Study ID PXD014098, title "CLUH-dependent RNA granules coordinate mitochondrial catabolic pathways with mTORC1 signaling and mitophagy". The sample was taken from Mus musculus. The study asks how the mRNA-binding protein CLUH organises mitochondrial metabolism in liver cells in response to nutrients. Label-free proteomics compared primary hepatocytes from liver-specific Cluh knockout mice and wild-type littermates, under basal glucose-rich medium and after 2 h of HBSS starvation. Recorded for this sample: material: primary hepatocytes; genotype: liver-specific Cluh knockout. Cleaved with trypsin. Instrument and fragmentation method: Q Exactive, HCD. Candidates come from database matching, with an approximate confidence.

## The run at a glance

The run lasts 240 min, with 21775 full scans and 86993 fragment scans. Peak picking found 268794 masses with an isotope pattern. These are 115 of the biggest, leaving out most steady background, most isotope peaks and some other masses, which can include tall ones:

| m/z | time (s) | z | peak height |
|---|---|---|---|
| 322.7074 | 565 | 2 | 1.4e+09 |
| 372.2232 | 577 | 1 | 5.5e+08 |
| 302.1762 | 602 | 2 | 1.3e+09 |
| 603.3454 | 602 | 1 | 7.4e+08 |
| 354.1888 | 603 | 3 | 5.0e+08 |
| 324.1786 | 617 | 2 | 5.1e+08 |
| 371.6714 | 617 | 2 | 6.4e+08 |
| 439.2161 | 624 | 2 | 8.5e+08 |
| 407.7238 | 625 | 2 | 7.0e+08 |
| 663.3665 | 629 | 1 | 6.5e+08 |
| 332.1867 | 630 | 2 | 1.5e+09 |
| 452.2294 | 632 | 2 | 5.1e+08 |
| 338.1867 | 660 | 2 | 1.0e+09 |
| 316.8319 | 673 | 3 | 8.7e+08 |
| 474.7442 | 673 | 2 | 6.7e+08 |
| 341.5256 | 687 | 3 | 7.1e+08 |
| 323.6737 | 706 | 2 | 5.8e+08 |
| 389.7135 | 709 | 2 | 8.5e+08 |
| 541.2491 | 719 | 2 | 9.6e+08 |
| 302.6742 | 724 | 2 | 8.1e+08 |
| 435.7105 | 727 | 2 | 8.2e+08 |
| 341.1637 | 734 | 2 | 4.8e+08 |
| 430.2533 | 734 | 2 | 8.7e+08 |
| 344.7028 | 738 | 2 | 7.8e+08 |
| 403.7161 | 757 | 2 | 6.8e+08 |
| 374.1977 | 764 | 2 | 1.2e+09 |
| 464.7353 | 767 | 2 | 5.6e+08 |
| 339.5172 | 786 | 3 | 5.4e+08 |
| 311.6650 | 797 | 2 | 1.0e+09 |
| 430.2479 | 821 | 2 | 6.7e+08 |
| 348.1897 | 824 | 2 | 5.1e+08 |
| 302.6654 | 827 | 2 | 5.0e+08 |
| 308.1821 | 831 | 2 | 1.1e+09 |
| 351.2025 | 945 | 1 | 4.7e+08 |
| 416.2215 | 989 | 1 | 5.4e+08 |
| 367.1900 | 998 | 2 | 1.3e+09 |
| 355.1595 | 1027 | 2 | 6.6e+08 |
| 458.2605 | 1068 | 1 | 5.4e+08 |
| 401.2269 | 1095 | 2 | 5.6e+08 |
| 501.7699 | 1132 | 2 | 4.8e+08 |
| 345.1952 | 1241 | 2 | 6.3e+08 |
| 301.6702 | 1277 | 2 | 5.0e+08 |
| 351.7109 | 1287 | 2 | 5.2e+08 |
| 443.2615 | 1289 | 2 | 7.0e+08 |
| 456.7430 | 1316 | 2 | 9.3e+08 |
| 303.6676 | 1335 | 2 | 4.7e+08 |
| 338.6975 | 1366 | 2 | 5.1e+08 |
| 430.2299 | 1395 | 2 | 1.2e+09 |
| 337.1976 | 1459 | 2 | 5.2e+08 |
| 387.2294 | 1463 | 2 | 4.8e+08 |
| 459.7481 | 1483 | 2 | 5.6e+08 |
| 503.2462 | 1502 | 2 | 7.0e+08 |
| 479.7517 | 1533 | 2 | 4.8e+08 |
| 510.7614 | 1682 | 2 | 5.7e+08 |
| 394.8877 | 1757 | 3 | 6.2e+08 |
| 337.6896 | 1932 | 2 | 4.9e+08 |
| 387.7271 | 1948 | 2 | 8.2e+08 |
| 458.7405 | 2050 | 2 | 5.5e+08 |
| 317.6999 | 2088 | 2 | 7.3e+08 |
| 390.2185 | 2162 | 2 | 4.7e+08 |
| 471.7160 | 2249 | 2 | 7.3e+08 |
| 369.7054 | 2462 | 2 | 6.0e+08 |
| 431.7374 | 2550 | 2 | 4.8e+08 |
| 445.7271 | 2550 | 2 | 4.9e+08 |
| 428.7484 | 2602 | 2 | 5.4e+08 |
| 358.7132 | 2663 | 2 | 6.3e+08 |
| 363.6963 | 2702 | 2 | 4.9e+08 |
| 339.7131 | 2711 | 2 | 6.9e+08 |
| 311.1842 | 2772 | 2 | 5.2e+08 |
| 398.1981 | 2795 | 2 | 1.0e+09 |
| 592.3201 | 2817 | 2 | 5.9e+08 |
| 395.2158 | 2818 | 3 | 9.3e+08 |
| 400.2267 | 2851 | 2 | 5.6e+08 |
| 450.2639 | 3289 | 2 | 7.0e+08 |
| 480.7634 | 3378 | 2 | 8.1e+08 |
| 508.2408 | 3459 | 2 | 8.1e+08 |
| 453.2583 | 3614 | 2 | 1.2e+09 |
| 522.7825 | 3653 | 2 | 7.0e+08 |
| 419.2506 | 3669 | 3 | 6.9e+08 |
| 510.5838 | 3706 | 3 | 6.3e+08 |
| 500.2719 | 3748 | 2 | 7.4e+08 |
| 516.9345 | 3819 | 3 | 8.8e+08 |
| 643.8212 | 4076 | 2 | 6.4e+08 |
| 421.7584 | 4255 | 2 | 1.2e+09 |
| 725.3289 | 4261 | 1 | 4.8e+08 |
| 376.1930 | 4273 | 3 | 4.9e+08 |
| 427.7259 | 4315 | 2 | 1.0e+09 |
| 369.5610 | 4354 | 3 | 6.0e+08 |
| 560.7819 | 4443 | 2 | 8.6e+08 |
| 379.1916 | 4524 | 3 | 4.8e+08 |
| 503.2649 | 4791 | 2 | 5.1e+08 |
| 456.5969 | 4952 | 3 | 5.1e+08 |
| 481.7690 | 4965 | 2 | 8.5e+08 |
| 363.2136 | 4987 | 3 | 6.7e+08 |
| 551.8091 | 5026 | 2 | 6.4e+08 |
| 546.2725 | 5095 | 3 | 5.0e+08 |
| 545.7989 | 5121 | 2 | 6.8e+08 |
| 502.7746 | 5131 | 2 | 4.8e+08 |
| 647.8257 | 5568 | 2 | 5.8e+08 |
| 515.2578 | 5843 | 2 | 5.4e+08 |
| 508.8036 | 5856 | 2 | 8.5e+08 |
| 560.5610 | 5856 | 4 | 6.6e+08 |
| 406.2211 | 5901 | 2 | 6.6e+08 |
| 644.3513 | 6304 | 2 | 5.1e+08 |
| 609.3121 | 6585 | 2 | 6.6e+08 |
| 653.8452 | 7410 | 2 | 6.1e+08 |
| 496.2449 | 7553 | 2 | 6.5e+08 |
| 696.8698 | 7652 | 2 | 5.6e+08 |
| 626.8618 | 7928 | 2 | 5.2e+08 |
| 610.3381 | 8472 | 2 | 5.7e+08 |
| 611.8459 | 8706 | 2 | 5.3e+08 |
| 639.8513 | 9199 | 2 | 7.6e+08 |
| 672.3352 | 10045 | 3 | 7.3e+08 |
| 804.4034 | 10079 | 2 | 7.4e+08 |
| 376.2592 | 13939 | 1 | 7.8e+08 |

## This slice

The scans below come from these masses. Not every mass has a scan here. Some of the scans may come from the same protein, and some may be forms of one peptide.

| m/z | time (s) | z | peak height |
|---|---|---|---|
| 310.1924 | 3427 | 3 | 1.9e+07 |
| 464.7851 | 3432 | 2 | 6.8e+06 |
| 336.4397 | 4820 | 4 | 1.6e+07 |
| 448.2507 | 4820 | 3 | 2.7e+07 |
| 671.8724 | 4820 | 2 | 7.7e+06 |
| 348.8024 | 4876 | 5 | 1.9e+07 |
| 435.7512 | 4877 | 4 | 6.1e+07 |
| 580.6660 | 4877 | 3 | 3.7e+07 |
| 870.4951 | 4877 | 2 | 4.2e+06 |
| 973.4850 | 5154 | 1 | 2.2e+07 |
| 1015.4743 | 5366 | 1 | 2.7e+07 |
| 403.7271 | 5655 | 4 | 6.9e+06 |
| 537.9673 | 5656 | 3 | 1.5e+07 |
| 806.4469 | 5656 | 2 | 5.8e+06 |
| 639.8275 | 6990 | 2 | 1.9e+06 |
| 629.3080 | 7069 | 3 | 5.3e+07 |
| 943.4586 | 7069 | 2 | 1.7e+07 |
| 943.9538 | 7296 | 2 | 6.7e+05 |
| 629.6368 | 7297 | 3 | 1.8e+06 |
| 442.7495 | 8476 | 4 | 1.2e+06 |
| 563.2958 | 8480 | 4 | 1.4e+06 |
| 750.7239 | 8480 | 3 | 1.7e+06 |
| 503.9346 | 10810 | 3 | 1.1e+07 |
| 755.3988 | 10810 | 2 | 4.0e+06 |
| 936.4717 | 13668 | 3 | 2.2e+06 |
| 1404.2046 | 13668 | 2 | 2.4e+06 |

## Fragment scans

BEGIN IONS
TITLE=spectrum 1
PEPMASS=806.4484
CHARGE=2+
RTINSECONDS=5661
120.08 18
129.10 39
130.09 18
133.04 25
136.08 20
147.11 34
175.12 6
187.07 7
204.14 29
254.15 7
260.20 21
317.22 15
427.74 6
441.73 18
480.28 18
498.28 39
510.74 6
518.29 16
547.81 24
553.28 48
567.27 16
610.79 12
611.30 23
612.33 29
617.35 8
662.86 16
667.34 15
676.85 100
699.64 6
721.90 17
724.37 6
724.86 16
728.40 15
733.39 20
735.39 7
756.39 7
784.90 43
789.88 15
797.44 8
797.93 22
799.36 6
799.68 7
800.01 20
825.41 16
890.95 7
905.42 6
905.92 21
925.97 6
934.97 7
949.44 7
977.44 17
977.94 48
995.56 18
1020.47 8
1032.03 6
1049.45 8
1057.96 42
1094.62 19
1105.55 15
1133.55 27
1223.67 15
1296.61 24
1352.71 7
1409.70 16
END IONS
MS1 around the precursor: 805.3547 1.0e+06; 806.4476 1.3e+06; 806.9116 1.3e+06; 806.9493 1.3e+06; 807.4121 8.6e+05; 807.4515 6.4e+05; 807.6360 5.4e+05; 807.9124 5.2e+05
Fragment assignments: 676.85: b11++, 129.10: y1-H2O, 498.28: b8++, 147.11: y1, 612.33: b10++, 547.81: b9++, 797.93: parent-NH3++, 260.20: y2, 733.39: b12++, 1094.62: b9, 120.08: immonium F, 995.56: b8, 130.09: y1-NH3, 441.73: b7++, 518.29: y4, 1223.67: b10, 617.35: y5, 797.44: parent-H2O++, 735.39: b6, 1352.71: b11
Proposed peptides:
* IQREAHFLVEELK (secure, 99%)
Probable second peptide in the scan: TPQGREYGMIYLGK (2+), giving 204.14: y2, 317.22: y3, 480.28: y4, 1133.55: b10, 1296.61: b11

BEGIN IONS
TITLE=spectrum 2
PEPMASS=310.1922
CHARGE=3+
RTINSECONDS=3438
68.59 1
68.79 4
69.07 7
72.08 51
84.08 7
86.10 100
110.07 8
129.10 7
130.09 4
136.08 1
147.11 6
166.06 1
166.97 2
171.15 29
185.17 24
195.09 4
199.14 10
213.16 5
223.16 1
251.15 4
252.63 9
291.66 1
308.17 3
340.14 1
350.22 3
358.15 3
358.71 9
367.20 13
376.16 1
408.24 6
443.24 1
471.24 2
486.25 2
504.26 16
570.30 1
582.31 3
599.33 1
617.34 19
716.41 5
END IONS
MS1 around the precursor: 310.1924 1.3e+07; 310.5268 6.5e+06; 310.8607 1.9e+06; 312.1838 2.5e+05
Fragment assignments: 86.10: immonium L/I, 72.08: immonium V, 171.15: VV-CO internal, 185.17: a2, 617.34: y5, 504.26: y4, 367.20: y3, 199.14: VV internal, 358.71: y6++, 252.63: y4++, 110.07: immonium H, 84.08: immonium K-NH3, 129.10: y1-H2O, 408.24: y7++, 147.11: y1, 213.16: b2, 716.41: y6, 195.09: HG internal, 130.09: y1-NH3, 251.15: LH internal, 358.15: HGY internal, 350.22: VLH internal, 308.17: LHG internal, 486.25: y4-H2O, 471.24: LHGY internal, 136.08: immonium Y, 223.16: LH-CO internal
Proposed peptides:
* IVVLHGYK (secure, 99%)

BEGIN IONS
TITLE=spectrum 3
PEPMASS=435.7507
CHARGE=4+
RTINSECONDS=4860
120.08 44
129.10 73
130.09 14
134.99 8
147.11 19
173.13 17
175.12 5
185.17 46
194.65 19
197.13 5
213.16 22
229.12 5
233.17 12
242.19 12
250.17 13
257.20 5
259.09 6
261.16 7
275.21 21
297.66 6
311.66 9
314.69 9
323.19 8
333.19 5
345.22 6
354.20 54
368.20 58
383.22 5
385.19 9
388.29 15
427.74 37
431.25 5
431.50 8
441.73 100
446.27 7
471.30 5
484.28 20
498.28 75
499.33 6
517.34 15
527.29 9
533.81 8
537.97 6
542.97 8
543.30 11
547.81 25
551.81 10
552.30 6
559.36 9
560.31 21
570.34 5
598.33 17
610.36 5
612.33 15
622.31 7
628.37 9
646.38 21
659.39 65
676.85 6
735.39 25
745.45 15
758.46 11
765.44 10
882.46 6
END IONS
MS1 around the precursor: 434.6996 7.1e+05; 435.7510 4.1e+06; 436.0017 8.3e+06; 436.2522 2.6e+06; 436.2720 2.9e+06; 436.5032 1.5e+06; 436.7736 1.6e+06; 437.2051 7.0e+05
Relative to scan 1, the neutral mass is about 128.09 Da heavier. Recurring here: that scan's b6, b7++, b8++, b9++, b10++, b11++ and y1. Moved by the same mass: that scan's y2 to 388.29 (y3 here), y4 to 646.38 (y5 here), y5 to 745.45 (y6 here).
Fragment assignments: 441.73: b7++, 498.28: b8++, 129.10: y1-H2O, 368.20: b6++, 120.08: immonium F, 547.81: b9++, 735.39: b6, 275.21: y2, 646.38: y5, 147.11: y1, 194.65: y3++, 598.33: b5, 745.45: y6, 388.29: y3, 612.33: b10++, 517.34: y4, 130.09: y1-NH3, 250.17: y4-H2O++, 233.17: FL-CO internal, 242.19: LK internal, 314.69: y5-H2O++, 628.37: y5-H2O, 527.29: b4, 431.50: parent-NH3++++, 542.97: y13+++, 261.16: FL internal, 882.46: b7, 676.85: b11++, 259.09: EE internal, 499.33: y4-H2O, 431.25: parent-H2O++++, 229.12: VE internal, 257.20: y2-H2O
Proposed peptides:
* IQREAHFLVEELKK (secure, 99%)
Probable second peptide in the scan: IVVNLTGR (2+), giving 175.12: y1, 213.16: b2, 333.19: y3, 446.27: y4, 659.39: y6, 758.46: y7

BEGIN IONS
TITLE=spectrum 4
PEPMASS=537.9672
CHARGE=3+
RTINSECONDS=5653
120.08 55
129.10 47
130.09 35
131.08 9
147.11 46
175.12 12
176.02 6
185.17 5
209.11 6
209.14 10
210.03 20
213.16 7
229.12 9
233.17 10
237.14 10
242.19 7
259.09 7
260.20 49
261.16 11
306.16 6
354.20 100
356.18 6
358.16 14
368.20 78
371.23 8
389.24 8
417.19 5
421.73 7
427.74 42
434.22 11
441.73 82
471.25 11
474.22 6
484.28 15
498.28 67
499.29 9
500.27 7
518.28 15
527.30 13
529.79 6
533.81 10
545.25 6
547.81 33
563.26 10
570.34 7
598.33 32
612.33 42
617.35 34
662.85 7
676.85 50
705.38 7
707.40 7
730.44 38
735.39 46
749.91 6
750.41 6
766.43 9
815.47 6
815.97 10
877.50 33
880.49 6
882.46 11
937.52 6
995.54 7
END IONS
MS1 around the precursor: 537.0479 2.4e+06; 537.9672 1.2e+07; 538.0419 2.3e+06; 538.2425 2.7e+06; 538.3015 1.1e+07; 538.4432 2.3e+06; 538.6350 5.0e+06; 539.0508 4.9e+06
Same neutral mass as scan 1, at another charge and at about the same time. Shared peaks include that scan's b8++, b9++, b10++, b11++, y1, y2, y4 and y5.
Fragment assignments: 441.73: b7++, 368.20: b6++, 498.28: b8++, 120.08: immonium F, 676.85: b11++, 260.20: y2, 129.10: y1-H2O, 735.39: b6, 147.11: y1, 612.33: b10++, 730.44: y6, 130.09: y1-NH3, 617.35: y5, 547.81: b9++, 877.50: y7, 598.33: b5, 518.28: y4, 358.16: VEE internal, 527.30: b4, 471.25: LVEE internal, 261.16: FL internal, 882.46: b7, 233.17: FL-CO internal, 229.12: VE internal, 389.24: y3, 371.23: y3-H2O, 995.54: b8, 259.09: EE internal, 242.19: y2-H2O, 570.34: a5, 213.16: LV internal, 500.27: y4-H2O, 707.40: a6, 209.11: AH internal, 750.41: y12++ 13C, 749.91: y12++, 185.17: LV-CO internal
Proposed peptides:
* IQREAHFLVEELK (secure, 99%)

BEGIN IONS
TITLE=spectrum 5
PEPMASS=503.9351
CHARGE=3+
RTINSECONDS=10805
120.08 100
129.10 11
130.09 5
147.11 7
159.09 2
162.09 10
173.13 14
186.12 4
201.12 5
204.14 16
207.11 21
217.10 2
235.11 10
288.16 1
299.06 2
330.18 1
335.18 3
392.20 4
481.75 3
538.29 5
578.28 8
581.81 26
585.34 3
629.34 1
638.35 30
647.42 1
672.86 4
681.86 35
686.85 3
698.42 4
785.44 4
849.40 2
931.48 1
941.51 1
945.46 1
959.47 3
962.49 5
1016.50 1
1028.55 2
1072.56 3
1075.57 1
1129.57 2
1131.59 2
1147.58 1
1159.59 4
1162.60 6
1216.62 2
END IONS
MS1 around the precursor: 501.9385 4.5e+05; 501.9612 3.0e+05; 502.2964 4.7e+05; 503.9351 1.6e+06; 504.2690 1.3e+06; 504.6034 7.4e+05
Fragment assignments: 120.08: immonium F, 681.86: y12++, 638.35: y11++, 581.81: y10++, 207.11: a2, 204.14: y2, 173.13: SL-CO internal, 129.10: y1-H2O, 235.11: b2, 578.28: y5, 147.11: y1, 1162.60: y10, 538.29: y9++, 962.49: y8, 201.12: SL internal, 130.09: y1-NH3, 392.20: y4, 186.12: y2-H2O, 672.86: y12-H2O++, 481.75: y8++, 335.18: y3, 159.09: immonium W, 849.40: y7, 217.10: b2-H2O, 945.46: y8-NH3, 1075.57: y9, 629.34: y11-H2O++, 330.18: b3-H2O, 288.16: SLS internal
Proposed peptides:
* FSLSILRDWGMGK (secure, 99%)

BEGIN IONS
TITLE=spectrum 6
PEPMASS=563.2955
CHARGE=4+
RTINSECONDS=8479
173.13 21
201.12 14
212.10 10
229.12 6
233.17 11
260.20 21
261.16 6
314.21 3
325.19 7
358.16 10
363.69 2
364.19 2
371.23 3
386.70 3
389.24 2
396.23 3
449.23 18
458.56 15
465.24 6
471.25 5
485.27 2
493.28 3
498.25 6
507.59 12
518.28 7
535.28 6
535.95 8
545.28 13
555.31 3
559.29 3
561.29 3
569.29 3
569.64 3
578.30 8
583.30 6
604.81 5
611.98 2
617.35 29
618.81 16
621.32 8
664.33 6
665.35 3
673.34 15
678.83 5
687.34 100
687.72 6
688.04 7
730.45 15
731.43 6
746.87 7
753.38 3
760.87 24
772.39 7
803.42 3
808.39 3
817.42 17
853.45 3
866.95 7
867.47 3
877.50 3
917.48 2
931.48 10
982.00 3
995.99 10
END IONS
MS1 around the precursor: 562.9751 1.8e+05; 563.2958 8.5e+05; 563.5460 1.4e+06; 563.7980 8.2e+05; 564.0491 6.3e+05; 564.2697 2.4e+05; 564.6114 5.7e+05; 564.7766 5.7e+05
Relative to scan 1, the neutral mass is about 638.27 Da heavier. Recurring here: that scan's y2, y4 and y5. Shifted by that mass, divided by the ion's charge: scan 1's b7++ to 760.87 (b13++ here), b8++ to 817.42 (b14++ here), b9++ to 866.95 (b15++ here), b10++ to 931.48 (b16++ here), b11++ to 995.99 (b17++ here).
Fragment assignments: 687.34: b12++, 617.35: y5, 760.87: b13++, 260.20: y2, 817.42: b14++, 618.81: b11++, 730.45: y6, 458.56: b12+++, 201.12: VE-CO internal, 545.28: b14+++, 507.59: b13+++, 233.17: FL-CO internal, 995.99: b17++, 931.48: b16++, 358.16: VEE internal, 578.30: b15+++, 621.32: b16+++, 866.95: b15++, 518.28: y4, 664.33: b17+++, 229.12: VE internal, 261.16: FL internal, 583.30: b10++, 678.83: b12-NH3++, 471.25: LVEE internal, 877.50: y7, 371.23: y3-H2O, 389.24: y3
Proposed peptides:
* (pyro)-QGNEARIQREAHFLVEELK (probable, 90%)

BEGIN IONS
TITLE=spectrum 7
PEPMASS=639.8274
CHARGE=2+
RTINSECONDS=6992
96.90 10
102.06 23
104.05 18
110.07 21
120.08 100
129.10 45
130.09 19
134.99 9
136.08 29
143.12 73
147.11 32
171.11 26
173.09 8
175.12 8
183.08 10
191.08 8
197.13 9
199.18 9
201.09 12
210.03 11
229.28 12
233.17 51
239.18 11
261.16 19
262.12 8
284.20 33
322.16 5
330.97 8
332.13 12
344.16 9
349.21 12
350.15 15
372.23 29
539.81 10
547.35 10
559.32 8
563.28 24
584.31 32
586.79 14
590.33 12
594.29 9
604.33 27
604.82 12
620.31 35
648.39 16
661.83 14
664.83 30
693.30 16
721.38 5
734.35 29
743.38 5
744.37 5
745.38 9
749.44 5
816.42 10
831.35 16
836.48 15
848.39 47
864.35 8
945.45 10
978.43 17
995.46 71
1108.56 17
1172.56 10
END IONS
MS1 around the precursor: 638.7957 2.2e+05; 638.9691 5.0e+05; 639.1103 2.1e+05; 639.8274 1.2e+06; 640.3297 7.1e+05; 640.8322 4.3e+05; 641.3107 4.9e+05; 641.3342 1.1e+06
Fragment assignments: 120.08: immonium F, 143.12: a2, 995.46: y8, 233.17: IF-CO internal, 848.39: y7, 129.10: y1-H2O, 620.31: y5, 284.20: b3, 147.11: y1, 734.35: y6, 171.11: b2, 563.28: y4, 261.16: IF internal, 130.09: y1-NH3, 978.43: y8-NH3, 262.12: FN internal
Proposed peptides:
* GIIFNNGPTW(diox)K (probable, 85%)

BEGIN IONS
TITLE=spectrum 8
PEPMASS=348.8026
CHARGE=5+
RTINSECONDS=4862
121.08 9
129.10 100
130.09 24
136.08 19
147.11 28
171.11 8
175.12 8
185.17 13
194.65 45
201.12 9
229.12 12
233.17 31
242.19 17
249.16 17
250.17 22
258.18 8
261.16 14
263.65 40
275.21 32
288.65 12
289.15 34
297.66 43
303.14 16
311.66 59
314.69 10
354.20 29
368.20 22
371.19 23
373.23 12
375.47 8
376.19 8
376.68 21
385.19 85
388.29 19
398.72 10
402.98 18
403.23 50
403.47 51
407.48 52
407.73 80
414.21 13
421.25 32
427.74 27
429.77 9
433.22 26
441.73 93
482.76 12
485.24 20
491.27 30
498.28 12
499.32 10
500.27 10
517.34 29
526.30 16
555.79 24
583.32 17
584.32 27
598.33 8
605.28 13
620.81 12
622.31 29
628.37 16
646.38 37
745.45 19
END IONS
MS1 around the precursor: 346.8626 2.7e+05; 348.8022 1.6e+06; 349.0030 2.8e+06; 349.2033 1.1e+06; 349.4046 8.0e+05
The same neutral mass as scan 3, at another charge and at about the same time. Shared peaks include that scan's b8++, y1, y2, y3, y3++, y4, y5 and y6.
Fragment assignments: 129.10: y1-H2O, 441.73: b7++, 194.65: y3++, 646.38: y5, 275.21: y2, 421.25: y7-NH3++, 517.34: y4, 147.11: y1, 433.22: b7-NH3++, 130.09: y1-NH3, 250.17: y4-H2O++, 368.20: b6++, 485.24: QREA internal, 388.29: y3, 745.45: y6, 628.37: y5-H2O, 414.21: QRE internal, 498.28: b8++, 373.23: y6++, 314.69: y5-H2O++, 500.27: EELK internal, 499.32: y4-H2O, 429.77: y7++, 598.33: b5, 258.18: y2-NH3
Proposed peptides:
* IQREAHFLVEELKK (secure, 99%)

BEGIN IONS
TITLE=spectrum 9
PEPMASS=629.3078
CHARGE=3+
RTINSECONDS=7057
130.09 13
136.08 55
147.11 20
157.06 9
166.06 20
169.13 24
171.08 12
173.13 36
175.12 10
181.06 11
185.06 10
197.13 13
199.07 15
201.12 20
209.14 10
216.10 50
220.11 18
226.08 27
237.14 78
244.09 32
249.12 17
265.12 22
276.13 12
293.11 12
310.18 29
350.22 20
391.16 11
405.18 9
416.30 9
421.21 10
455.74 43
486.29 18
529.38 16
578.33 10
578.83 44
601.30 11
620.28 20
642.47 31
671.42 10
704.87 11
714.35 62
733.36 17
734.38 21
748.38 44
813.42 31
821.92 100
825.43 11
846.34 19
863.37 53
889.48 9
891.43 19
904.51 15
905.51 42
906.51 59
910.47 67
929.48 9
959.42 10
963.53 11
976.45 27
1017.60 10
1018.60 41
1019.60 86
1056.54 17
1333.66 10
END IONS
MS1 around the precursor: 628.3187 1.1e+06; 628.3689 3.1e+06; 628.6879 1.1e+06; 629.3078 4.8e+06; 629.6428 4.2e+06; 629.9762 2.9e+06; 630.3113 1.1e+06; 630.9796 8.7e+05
Fragment assignments: 821.92: y14++, 910.47: y7, 714.35: y5, 136.08: immonium Y, 863.37: b8, 216.10: a2, 748.38: y13++, 455.74: y7++, 244.09: b2, 813.42: y6, 310.18: y2, 976.45: b9, 226.08: b2-H2O, 169.13: PV-CO internal, 265.12: EY-CO internal, 147.11: y1, 846.34: b8-NH3, 197.13: PV internal, 130.09: y1-NH3, 293.11: EY internal, 276.13: FQ internal, 601.30: PVFQE internal, 704.87: y12++, 391.16: b3, 421.21: y3-H2O, 959.42: b9-NH3, 405.18: FQE internal
Proposed peptides:
* NEFSGRGDIPVFQEYK (secure, 99%)

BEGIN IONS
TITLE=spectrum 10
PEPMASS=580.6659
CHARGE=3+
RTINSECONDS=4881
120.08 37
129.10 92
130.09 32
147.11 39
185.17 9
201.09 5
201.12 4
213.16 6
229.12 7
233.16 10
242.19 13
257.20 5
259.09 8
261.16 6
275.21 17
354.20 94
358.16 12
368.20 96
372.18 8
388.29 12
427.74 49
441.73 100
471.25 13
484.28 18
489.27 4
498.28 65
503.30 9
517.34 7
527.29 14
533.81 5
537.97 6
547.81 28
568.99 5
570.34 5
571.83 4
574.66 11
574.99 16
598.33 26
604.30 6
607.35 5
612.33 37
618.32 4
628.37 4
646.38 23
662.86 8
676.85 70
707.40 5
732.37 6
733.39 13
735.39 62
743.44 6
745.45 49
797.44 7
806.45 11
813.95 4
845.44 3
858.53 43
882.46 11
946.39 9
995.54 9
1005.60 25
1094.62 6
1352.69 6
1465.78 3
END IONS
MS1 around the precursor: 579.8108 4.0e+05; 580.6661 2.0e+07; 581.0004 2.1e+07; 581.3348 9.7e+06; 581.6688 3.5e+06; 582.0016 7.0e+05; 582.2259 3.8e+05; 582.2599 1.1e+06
Same neutral mass as scan 8, in a different charge state and at about the same time. Shared peaks include that scan's b7++, b8++, y1, y2, y3, y4, y5 and y6.
Fragment assignments: 441.73: b7++, 368.20: b6++, 129.10: y1-H2O, 676.85: b11++, 498.28: b8++, 735.39: b6, 745.45: y6, 858.53: y7, 147.11: y1, 612.33: b10++, 120.08: immonium F, 130.09: y1-NH3, 547.81: b9++, 598.33: b5, 1005.60: y8, 646.38: y5, 275.21: y2, 574.99: parent-NH3+++, 527.29: b4, 471.25: LVEE internal, 242.19: LK internal, 733.39: b12++, 358.16: VEE internal, 388.29: y3, 574.66: parent-H2O+++, 882.46: b7, 233.16: FL-CO internal, 185.17: LV-CO internal, 995.54: b8, 503.30: y8++, 259.09: EE internal, 372.18: EEL internal, 517.34: y4, 797.44: b13++, 229.12: VE internal, 1352.69: b11, 213.16: LV internal, 261.16: FL internal, 1094.62: b9, 570.34: a5, 707.40: a6, 257.20: y2-H2O, 201.09: EA internal, 607.35: y10++, 571.83: y9++, 628.37: y5-H2O, 813.95: y13++, 201.12: VE-CO internal, 489.27: b8-H2O++, 1465.78: b12
Proposed peptides:
* IQREAHFLVEELKK (secure, 99%)

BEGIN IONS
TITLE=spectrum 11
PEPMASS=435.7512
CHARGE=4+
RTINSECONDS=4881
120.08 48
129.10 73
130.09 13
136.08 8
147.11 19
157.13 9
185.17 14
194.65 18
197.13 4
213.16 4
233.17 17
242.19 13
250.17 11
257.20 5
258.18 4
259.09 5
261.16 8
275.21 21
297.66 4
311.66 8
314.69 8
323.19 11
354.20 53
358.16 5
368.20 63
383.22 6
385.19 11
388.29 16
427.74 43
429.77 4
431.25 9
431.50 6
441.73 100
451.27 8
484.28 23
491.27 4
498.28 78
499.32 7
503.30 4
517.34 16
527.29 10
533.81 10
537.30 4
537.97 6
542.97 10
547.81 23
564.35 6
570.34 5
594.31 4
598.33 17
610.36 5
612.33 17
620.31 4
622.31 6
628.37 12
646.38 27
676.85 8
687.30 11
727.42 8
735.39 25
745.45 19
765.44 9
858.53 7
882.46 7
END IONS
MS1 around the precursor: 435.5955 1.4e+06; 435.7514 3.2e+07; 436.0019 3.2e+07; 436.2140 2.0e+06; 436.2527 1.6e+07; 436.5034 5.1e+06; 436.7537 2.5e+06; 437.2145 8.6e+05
Same neutral mass as scan 10, in a different charge state and at about the same time. The peaks in common include scan 10's y1, y2, y3, y4, y5, y6, y7 and y8++.
Fragment assignments: 441.73: b7++, 498.28: b8++, 129.10: y1-H2O, 368.20: b6++, 120.08: immonium F, 646.38: y5, 735.39: b6, 547.81: b9++, 275.21: y2, 147.11: y1, 745.45: y6, 194.65: y3++, 598.33: b5, 612.33: b10++, 233.17: FL-CO internal, 517.34: y4, 388.29: y3, 185.17: LV-CO internal, 130.09: y1-NH3, 242.19: LK internal, 628.37: y5-H2O, 250.17: y4-H2O++, 542.97: y13+++, 527.29: b4, 431.25: parent-H2O++++, 261.16: FL internal, 314.69: y5-H2O++, 676.85: b11++, 858.53: y7, 499.32: y4-H2O, 882.46: b7, 431.50: parent-NH3++++, 570.34: a5, 257.20: y2-H2O, 358.16: VEE internal, 259.09: EE internal, 213.16: LV internal, 503.30: y8++, 258.18: y2-NH3, 429.77: y7++
Proposed peptides:
* IQREAHFLVEELKK (secure, 99%)

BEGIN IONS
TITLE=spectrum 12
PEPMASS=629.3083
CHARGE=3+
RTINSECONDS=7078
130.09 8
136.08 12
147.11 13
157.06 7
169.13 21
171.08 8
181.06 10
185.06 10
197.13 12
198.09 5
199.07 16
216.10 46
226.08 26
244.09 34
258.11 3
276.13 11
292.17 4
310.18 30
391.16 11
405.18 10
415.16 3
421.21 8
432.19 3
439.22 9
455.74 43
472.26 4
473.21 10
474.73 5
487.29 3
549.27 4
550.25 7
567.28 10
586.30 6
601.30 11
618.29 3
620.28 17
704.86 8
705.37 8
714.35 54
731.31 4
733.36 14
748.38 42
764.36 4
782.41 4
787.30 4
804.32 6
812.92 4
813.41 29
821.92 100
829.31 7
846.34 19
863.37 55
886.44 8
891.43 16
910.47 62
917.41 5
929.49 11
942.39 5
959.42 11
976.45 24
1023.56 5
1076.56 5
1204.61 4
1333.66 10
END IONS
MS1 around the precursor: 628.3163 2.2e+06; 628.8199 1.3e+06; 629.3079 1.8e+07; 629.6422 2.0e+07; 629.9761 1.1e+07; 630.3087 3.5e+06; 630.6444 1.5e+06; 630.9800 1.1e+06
The same precursor as scan 9 and at about the same time. Recurring here: that scan's y2, y5, y6, y7, y7++, y12++, y13++ and y14++.
Fragment assignments: 821.92: y14++, 910.47: y7, 863.37: b8, 714.35: y5, 216.10: a2, 455.74: y7++, 748.38: y13++, 244.09: b2, 310.18: y2, 813.41: y6, 226.08: b2-H2O, 976.45: b9, 169.13: PV-CO internal, 846.34: b8-NH3, 147.11: y1, 136.08: immonium Y, 197.13: PV internal, 601.30: PVFQE internal, 391.16: b3, 959.42: b9-NH3, 276.13: FQ internal, 405.18: FQE internal, 567.28: y4, 439.22: y3, 705.37: y12++ 13C, 704.86: y12++, 130.09: y1-NH3, 886.44: y15++, 421.21: y3-H2O, 550.25: y4-NH3, 1023.56: y8, 764.36: PVFQEY internal, 812.92: y14-H2O++, 472.26: PVFQ internal, 731.31: b7-NH3, 549.27: y4-H2O, 292.17: y2-H2O, 258.11: QE internal, 432.19: b8++
Proposed peptides:
* NEFSGRGDIPVFQEYK (secure, 99%)

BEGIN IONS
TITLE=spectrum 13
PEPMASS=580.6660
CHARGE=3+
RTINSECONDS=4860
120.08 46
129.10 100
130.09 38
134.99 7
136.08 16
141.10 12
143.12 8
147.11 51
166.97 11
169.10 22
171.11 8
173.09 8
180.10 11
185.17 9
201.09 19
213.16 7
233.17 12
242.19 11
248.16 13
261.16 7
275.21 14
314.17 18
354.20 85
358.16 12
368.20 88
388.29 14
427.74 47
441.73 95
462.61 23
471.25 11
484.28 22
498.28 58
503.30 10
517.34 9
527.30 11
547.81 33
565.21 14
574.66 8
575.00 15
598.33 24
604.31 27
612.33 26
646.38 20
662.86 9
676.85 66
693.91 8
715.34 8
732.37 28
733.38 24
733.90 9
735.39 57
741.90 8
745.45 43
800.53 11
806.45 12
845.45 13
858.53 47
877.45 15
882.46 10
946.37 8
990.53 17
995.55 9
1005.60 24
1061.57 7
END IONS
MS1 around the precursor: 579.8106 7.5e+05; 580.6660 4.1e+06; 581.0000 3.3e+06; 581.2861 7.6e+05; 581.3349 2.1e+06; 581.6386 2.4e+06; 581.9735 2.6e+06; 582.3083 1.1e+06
The same precursor as scan 10 and at about the same time. Recurring here: scan 10's y2, y3, y4, y5, y6, y7, y8 and y8++.
Fragment assignments: 129.10: y1-H2O, 441.73: b7++, 368.20: b6++, 676.85: b11++, 498.28: b8++, 735.39: b6, 147.11: y1, 858.53: y7, 120.08: immonium F, 745.45: y6, 130.09: y1-NH3, 547.81: b9++, 612.33: b10++, 1005.60: y8, 598.33: b5, 646.38: y5, 201.09: EA internal, 575.00: parent-NH3+++, 275.21: y2, 388.29: y3, 358.16: VEE internal, 233.17: FL-CO internal, 527.30: b4, 471.25: LVEE internal, 242.19: LK internal, 882.46: b7, 503.30: y8++, 995.55: b8, 517.34: y4, 185.17: LV-CO internal, 574.66: parent-H2O+++, 173.09: EA-CO internal, 261.16: FL internal, 213.16: LV internal
Proposed peptides:
* IQREAHFLVEELKK (secure, 99%)

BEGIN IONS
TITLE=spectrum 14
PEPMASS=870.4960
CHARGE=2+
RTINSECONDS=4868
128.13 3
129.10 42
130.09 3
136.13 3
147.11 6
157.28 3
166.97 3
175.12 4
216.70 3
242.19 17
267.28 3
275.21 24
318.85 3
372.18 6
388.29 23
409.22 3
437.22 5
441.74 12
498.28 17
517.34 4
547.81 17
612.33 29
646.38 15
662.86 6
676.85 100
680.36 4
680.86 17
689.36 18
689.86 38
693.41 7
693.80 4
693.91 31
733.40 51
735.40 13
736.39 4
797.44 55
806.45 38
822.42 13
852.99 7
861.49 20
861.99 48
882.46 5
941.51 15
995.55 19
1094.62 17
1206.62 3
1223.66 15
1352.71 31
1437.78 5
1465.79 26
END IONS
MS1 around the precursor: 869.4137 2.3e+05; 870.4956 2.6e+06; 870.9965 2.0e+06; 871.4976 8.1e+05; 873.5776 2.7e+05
Same neutral mass as scan 8, in a different charge state and at about the same time. Shared peaks include that scan's b7++, b8++, y1, y2, y3, y4 and y5.
Fragment assignments: 676.85: b11++, 797.44: b13++, 733.40: b12++, 861.99: parent-NH3++, 129.10: y1-H2O, 1352.71: b11, 612.33: b10++, 1465.79: b12, 275.21: y2, 388.29: y3, 861.49: parent-H2O++, 995.55: b8, 498.28: b8++, 547.81: b9++, 242.19: LK internal, 1094.62: b9, 646.38: y5, 1223.66: b10, 735.40: b6, 441.74: b7++, 147.11: y1, 662.86: y11-H2O++, 372.18: EEL internal, 882.46: b7, 517.34: y4, 130.09: y1-NH3, 1206.62: b10-NH3
Proposed peptides:
* IQREAHFLVEELKK (secure, 99%)

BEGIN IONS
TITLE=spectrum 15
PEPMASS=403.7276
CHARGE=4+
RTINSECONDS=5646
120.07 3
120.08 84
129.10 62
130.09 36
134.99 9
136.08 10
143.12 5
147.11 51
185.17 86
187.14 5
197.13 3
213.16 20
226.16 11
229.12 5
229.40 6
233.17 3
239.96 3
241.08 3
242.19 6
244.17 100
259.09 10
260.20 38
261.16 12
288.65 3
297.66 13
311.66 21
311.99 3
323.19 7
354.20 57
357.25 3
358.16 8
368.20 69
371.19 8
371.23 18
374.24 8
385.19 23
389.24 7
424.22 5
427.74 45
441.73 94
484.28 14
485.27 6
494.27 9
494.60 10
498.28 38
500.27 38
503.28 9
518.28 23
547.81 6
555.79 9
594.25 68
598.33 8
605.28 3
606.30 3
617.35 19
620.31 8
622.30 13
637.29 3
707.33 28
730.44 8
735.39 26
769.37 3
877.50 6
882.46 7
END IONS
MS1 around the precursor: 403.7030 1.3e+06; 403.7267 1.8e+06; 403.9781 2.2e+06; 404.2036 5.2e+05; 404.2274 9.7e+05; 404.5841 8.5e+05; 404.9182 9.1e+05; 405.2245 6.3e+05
The same neutral mass as scan 1, in a different charge state and at about the same time. Recurring here: that scan's b6, b7++, b8++, b9++, y1, y2, y4 and y5.
Fragment assignments: 441.73: b7++, 185.17: LV-CO internal, 120.08: immonium F, 368.20: b6++, 129.10: y1-H2O, 147.11: y1, 260.20: y2, 498.28: b8++, 500.27: y12+++, 130.09: y1-NH3, 735.39: b6, 518.28: y4, 213.16: LV internal, 617.35: y5, 371.23: y3-H2O, 261.16: FL internal, 259.09: EE internal, 598.33: b5, 730.44: y6, 358.16: VEE internal, 389.24: y3, 882.46: b7, 547.81: b9++, 877.50: y7, 242.19: y2-H2O, 229.12: VE internal, 233.17: FL-CO internal, 241.08: EE-H2O internal
Proposed peptides:
* IQREAHFLVEELK (secure, 99%)

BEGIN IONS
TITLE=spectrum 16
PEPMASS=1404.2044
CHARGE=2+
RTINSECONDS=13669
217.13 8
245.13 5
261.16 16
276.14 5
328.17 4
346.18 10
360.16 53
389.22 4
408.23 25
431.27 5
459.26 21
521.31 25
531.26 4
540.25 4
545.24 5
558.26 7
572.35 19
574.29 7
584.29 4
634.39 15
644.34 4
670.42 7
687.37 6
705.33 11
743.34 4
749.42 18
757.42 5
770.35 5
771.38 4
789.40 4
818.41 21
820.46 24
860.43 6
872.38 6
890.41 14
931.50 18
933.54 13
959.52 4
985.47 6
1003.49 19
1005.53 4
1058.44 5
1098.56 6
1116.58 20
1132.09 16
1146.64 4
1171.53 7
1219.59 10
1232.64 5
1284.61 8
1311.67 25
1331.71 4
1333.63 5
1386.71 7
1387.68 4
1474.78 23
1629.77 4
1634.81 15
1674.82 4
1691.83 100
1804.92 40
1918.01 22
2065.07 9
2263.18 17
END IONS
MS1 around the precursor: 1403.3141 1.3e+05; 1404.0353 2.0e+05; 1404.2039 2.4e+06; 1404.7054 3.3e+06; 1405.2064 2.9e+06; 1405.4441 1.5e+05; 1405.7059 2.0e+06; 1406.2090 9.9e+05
Fragment assignments: 1691.83: y15, 360.16: PFD internal, 1804.92: y16, 408.23: y3, 521.31: y4, 1311.67: y23++, 820.46: y7, 1474.78: y13, 1918.01: y17, 459.26: PTFL internal, 1116.58: b10, 572.35: PTFLI internal, 1003.49: b9, 749.42: y6, 2263.18: y20, 1132.09: y20++, 261.16: y2, 1634.81: y14, 634.39: y5, 890.41: b8, 933.54: y8, 705.33: PFDPTF internal, 346.18: PTF internal, 2065.07: y18, 217.13: PF-CO internal, 558.26: PFDPT internal, 1386.71: y12-NH3, 985.47: b9-H2O, 1098.56: b10-H2O, 431.27: FLIG internal, 1333.63: b12, 545.24: b5, 245.13: PF internal, 584.29: PC(cam)NVI internal, 328.17: PTF-H2O internal, 743.34: b7
Proposed peptides:
* GQPFDPTFLIGC(cam)APC(cam)NVIADILFNK (secure, 99%)

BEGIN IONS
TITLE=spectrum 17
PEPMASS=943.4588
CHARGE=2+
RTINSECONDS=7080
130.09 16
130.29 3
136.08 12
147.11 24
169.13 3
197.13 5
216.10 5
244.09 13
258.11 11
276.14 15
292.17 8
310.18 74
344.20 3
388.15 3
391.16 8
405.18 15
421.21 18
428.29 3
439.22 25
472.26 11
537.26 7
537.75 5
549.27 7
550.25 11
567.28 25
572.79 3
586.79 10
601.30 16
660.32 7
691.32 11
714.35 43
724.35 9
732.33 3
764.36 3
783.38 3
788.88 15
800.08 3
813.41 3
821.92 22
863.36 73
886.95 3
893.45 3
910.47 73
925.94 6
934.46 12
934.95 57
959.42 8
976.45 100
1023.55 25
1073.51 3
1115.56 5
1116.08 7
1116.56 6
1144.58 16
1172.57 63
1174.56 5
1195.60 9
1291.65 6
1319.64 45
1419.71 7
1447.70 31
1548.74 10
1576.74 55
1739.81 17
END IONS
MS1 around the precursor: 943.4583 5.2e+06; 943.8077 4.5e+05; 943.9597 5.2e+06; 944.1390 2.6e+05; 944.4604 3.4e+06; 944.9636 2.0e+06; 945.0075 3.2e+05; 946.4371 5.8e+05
The same neutral mass as scan 12, in a different charge state and at about the same time. Shared peaks include that scan's y2, y3, y4, y5, y6, y7, y8 and y14++.
Fragment assignments: 976.45: b9, 310.18: y2, 910.47: y7, 863.36: b8, 1172.57: b11, 934.95: parent-NH3++, 1576.74: b14, 1319.64: b12, 714.35: y5, 1447.70: b13, 567.28: y4, 1023.55: y8, 439.22: y3, 147.11: y1, 821.92: y14++, 421.21: y3-H2O, 1739.81: b15, 601.30: PVFQE internal, 130.09: y1-NH3, 1144.58: a11, 405.18: FQE internal, 276.14: FQ internal, 788.88: b14++, 244.09: b2, 934.46: parent-H2O++, 136.08: immonium Y, 472.26: PVFQ internal, 691.32: b6, 550.25: y4-NH3, 258.11: QE internal, 586.79: b11++, 1548.74: a14, 724.35: b13++, 1195.60: y10, 959.42: b9-NH3, 292.17: y2-H2O, 391.16: b3, 549.27: y4-H2O, 1419.71: a13, 537.26: b10++, 660.32: b12++, 1291.65: a12, 197.13: PV internal, 216.10: a2, 764.36: PVFQEY internal, 893.45: y7-NH3, 1073.51: b10, 813.41: y6, 169.13: PV-CO internal, 344.20: PVF internal
Proposed peptides:
* NEFSGRGDIPVFQEYK (secure, 99%)

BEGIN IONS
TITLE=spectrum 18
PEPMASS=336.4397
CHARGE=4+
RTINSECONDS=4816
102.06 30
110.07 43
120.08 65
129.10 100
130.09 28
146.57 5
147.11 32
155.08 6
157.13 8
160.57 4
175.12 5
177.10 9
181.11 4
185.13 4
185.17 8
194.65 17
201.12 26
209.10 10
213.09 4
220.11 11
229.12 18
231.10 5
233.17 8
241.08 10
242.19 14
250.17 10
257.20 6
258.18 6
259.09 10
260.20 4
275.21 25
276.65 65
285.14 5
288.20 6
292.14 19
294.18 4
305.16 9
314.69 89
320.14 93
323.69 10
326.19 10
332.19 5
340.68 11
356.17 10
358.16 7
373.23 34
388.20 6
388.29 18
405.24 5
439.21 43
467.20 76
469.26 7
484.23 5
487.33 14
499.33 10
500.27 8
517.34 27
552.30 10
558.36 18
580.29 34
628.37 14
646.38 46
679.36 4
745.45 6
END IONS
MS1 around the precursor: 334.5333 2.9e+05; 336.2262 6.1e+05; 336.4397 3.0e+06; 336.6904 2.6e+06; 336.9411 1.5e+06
Relative to scan 3, this peptide measures about 397.24 Da lighter. Shared peaks include scan 3's y1, y2, y3, y3++, y4, y5 and y6.
Fragment assignments: 129.10: y1-H2O, 320.14: b3-H2O, 314.69: y5-H2O++, 467.20: b4-H2O, 120.08: immonium F, 646.38: y5, 110.07: immonium H, 373.23: y6++, 580.29: b5-H2O, 147.11: y1, 102.06: a1, 130.09: y1-NH3, 517.34: y4, 201.12: VE-CO internal, 275.21: y2, 388.29: y3, 229.12: VE internal, 194.65: y3++, 242.19: LK internal, 628.37: y5-H2O, 356.17: AHF internal, 323.69: y5++, 209.10: AH internal, 241.08: EE-H2O internal, 250.17: y4-H2O++, 259.09: EE internal, 499.33: y4-H2O, 500.27: EELK internal, 358.16: VEE internal, 745.45: y6, 257.20: y2-H2O, 258.18: y2-NH3, 405.24: y10+++, 231.10: EE-CO internal, 285.14: HF internal, 332.19: parent-NH3++++, 679.36: b6-H2O, 181.11: AH-CO internal, 160.57: b3-H2O++
Proposed peptides:
* EAHFLVEELKK (secure, 99%)

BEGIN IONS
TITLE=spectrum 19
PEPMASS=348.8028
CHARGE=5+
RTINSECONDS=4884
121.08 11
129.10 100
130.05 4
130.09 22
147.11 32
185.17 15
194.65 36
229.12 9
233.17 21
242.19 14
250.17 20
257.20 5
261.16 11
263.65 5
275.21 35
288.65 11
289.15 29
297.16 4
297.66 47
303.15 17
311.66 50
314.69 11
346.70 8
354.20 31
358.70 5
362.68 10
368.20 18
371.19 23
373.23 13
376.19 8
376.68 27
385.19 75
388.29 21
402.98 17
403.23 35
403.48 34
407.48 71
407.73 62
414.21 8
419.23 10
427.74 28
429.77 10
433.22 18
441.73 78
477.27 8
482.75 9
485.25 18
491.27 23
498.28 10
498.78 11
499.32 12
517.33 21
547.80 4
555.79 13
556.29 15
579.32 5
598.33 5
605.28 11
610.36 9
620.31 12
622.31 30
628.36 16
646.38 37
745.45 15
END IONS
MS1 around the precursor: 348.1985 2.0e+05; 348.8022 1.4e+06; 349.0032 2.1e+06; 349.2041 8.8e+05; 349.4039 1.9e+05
Same neutral mass as scan 14, at another charge and at about the same time. The peaks in common include scan 14's b7++, b8++, y1, y2, y3, y4 and y5.
Fragment assignments: 129.10: y1-H2O, 441.73: b7++, 646.38: y5, 194.65: y3++, 275.21: y2, 147.11: y1, 130.09: y1-NH3, 517.33: y4, 388.29: y3, 250.17: y4-H2O++, 485.25: QREA internal, 433.22: b7-NH3++, 368.20: b6++, 628.36: y5-H2O, 745.45: y6, 373.23: y6++, 499.32: y4-H2O, 498.78: b8++ 13C, 314.69: y5-H2O++, 498.28: b8++, 429.77: y7++, 414.21: QRE internal, 598.33: b5, 257.20: y2-H2O
Proposed peptides:
* IQREAHFLVEELKK (secure, 99%)

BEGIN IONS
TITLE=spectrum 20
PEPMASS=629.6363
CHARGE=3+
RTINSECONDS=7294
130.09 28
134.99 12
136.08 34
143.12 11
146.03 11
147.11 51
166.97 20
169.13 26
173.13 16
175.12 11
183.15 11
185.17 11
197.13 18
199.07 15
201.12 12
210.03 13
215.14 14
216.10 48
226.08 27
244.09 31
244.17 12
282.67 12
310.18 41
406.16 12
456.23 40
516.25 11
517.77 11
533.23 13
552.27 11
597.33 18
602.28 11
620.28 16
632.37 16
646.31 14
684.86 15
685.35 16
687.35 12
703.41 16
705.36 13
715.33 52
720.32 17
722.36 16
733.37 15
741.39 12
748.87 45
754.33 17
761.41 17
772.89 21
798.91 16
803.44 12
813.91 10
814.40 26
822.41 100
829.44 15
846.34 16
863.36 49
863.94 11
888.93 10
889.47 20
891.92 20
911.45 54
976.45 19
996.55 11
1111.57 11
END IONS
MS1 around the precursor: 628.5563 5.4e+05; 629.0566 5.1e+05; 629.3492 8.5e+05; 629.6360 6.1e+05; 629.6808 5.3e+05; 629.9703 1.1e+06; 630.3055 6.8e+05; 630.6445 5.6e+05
Compared with scan 12, this peptide measures about 0.98 Da heavier. The peaks in common include that scan's b2, b9, y1 and y2. Shifted by that mass, divided by the ion's charge: scan 12's y5 to 715.33, y6 to 814.40, y7 to 911.45, y7++ to 456.23, y12++ to 705.36.
Fragment assignments: 822.41: y14++, 911.45: y7, 715.33: y5, 147.11: y1, 216.10: a2, 748.87: y13++, 310.18: y2, 456.23: y7++, 136.08: immonium Y, 244.09: b2, 130.09: y1-NH3, 226.08: b2-H2O, 814.40: y6, 169.13: PV-CO internal, 976.45: b9, 197.13: PV internal, 846.34: b8-NH3, 705.36: y12++, 406.16: FQ(deam)E internal, 602.28: PVFQ(deam)E internal
Proposed peptides:
* NEFSGRGDIPVFQ(deam)EYK (probable, 95%)

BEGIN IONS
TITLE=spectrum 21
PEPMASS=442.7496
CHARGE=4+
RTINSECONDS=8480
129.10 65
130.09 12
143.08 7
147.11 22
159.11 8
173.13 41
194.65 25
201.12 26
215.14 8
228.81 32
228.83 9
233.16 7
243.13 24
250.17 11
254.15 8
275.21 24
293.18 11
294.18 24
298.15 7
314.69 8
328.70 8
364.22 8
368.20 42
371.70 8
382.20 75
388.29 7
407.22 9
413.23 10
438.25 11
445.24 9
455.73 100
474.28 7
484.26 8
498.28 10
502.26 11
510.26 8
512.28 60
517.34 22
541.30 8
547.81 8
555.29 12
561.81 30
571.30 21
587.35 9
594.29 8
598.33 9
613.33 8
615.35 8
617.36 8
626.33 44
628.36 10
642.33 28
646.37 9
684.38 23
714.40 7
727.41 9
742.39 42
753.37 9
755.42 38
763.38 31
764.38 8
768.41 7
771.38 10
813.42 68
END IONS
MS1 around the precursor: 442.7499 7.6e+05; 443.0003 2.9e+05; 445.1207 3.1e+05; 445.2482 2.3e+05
Against scan 19, the neutral mass is about 27.99 Da heavier. Recurring here: scan 19's y1, y2, y3, y3++, y4 and y5. Shifted by that mass, divided by the ion's charge: scan 19's b5 to 626.33, b6++ to 382.20, b7++ to 455.73, b8++ to 512.28.
Fragment assignments: 455.73: b7++, 382.20: b6++, 129.10: y1-H2O, 512.28: b8++, 626.33: b5, 763.38: b6, 561.81: b9++, 194.65: y3++, 243.13: EL internal, 275.21: y2, 147.11: y1, 517.34: y4, 130.09: y1-NH3, 555.29: b4, 438.25: parent-H2O++++, 250.17: y4-H2O++, 628.36: y5-H2O, 598.33: a5, 646.37: y5, 541.30: b13+++, 314.69: y5-H2O++, 215.14: EL-CO internal, 364.22: y6-H2O++, 388.29: y3
Proposed peptides:
* (fo)-IQREAHFLVEELKK (favoured, 80%)

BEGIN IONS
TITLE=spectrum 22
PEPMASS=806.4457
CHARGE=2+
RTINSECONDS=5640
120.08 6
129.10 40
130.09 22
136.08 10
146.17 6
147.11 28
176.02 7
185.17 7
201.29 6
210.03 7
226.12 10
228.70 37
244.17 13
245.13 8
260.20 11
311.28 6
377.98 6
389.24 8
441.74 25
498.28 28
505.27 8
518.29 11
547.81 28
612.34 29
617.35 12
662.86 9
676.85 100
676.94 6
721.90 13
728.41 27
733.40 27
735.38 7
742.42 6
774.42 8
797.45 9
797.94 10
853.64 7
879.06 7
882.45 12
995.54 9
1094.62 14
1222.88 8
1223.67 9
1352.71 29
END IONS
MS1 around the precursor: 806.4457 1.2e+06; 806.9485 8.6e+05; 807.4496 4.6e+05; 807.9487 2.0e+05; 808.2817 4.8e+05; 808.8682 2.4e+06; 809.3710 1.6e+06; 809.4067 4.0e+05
The same neutral mass as scan 4, at another charge and at about the same time. The peaks in common include that scan's b9++, b10++, b11++, y1, y2, y3, y4 and y5.
Fragment assignments: 676.85: b11++, 129.10: y1-H2O, 1352.71: b11, 612.34: b10++, 147.11: y1, 547.81: b9++, 498.28: b8++, 733.40: b12++, 441.74: b7++, 130.09: y1-NH3, 1094.62: b9, 882.45: b7, 617.35: y5, 260.20: y2, 518.29: y4, 797.94: parent-NH3++, 1223.67: b10, 995.54: b8, 797.45: parent-H2O++, 389.24: y3, 735.38: b6, 120.08: immonium F
Proposed peptides:
* IQREAHFLVEELK (secure, 99%)

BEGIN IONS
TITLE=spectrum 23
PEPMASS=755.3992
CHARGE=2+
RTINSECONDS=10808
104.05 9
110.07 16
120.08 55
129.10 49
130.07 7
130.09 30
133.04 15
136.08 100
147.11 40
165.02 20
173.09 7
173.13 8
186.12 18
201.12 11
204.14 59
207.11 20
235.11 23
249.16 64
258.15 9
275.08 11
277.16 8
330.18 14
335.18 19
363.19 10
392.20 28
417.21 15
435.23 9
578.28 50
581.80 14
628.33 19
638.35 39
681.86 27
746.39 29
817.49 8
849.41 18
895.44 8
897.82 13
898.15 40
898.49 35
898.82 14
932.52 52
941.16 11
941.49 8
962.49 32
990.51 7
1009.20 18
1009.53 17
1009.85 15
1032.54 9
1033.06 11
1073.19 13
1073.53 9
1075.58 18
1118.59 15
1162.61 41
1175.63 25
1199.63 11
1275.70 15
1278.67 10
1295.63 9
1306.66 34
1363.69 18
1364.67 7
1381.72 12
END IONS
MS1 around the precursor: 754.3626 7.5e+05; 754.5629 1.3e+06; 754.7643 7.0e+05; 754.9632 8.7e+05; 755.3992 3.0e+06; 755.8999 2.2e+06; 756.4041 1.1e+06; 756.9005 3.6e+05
The same neutral mass as scan 5, in a different charge state and at about the same time. Recurring here: that scan's y5, y7, y8, y9, y10, y10++, y11++ and y12++.
Fragment assignments: 204.14: y2, 120.08: immonium F, 932.52: b8, 578.28: y5, 129.10: y1-H2O, 1162.61: y10, 147.11: y1, 638.35: y11++, 1306.66: b11, 962.49: y8, 130.09: y1-NH3, 746.39: parent-H2O++, 392.20: y4, 681.86: y12++, 1175.63: b10, 235.11: b2, 207.11: a2, 335.18: y3, 1363.69: b12, 186.12: y2-H2O, 849.41: y7, 1075.58: y9, 417.21: b4-H2O, 1275.70: y11, 1118.59: b9, 330.18: b3-H2O, 581.80: y10++, 201.12: SL internal, 1278.67: a11, 435.23: b4, 104.05: immonium M, 817.49: b7, 173.13: SL-CO internal
Proposed peptides:
* FSLSILRDWGMGK (secure, 99%)

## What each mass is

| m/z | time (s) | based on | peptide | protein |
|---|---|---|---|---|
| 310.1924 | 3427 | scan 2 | IVVLHGYK | Cyp2e1 |
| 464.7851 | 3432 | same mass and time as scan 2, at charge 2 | IVVLHGYK | Cyp2e1 |
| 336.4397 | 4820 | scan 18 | EAHFLVEELKK | Cyp2e1 |
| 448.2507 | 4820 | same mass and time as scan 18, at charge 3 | EAHFLVEELKK | Cyp2e1 |
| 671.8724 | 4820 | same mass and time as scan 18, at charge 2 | EAHFLVEELKK | Cyp2e1 |
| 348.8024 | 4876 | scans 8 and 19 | IQREAHFLVEELKK | Cyp2e1 |
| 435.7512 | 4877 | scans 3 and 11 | IQREAHFLVEELKK | Cyp2e1 |
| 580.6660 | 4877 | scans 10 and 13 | IQREAHFLVEELKK | Cyp2e1 |
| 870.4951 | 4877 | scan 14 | IQREAHFLVEELKK | Cyp2e1 |
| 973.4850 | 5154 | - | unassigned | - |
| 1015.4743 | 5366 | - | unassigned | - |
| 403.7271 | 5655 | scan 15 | IQREAHFLVEELK | Cyp2e1 |
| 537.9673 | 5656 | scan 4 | IQREAHFLVEELK | Cyp2e1 |
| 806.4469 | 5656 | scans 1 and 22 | IQREAHFLVEELK | Cyp2e1 |
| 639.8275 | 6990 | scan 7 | GIIFNNGPTW(diox)K | Cyp2e1 |
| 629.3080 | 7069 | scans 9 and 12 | NEFSGRGDIPVFQEYK | Cyp2e1 |
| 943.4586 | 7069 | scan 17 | NEFSGRGDIPVFQEYK | Cyp2e1 |
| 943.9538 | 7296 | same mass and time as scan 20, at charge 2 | NEFSGRGDIPVFQ(deam)EYK | Cyp2e1 |
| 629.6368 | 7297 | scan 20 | NEFSGRGDIPVFQ(deam)EYK | Cyp2e1 |
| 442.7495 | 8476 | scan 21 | (fo)-IQREAHFLVEELKK (uncertain) | Cyp2e1, if the peptide is right |
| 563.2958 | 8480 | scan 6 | (pyro)-QGNEARIQREAHFLVEELK | Cyp2e1 |
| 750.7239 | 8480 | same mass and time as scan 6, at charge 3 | (pyro)-QGNEARIQREAHFLVEELK | Cyp2e1 |
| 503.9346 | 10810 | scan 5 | FSLSILRDWGMGK | Cyp2e1 |
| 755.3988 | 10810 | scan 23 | FSLSILRDWGMGK | Cyp2e1 |
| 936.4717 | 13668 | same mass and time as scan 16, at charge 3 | GQPFDPTFLIGC(cam)APC(cam)NVIADILFNK | Cyp2e1 |
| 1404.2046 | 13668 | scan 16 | GQPFDPTFLIGC(cam)APC(cam)NVIADILFNK | Cyp2e1 |

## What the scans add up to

- Scans 1, 2, 3, 4, 5, 6, 7, 8, 9, 10, 11, 12, 13, 14, 15, 16, 17, 18, 19, 20, 22 and 23: 9 peptides of Cytochrome P450 2E1 (Cyp2e1, Q05421). These scans cover residues 77-84, 95-110, 113-123, 128-160 and 163-187 of its 493 residues. Scan 21 may belong here too.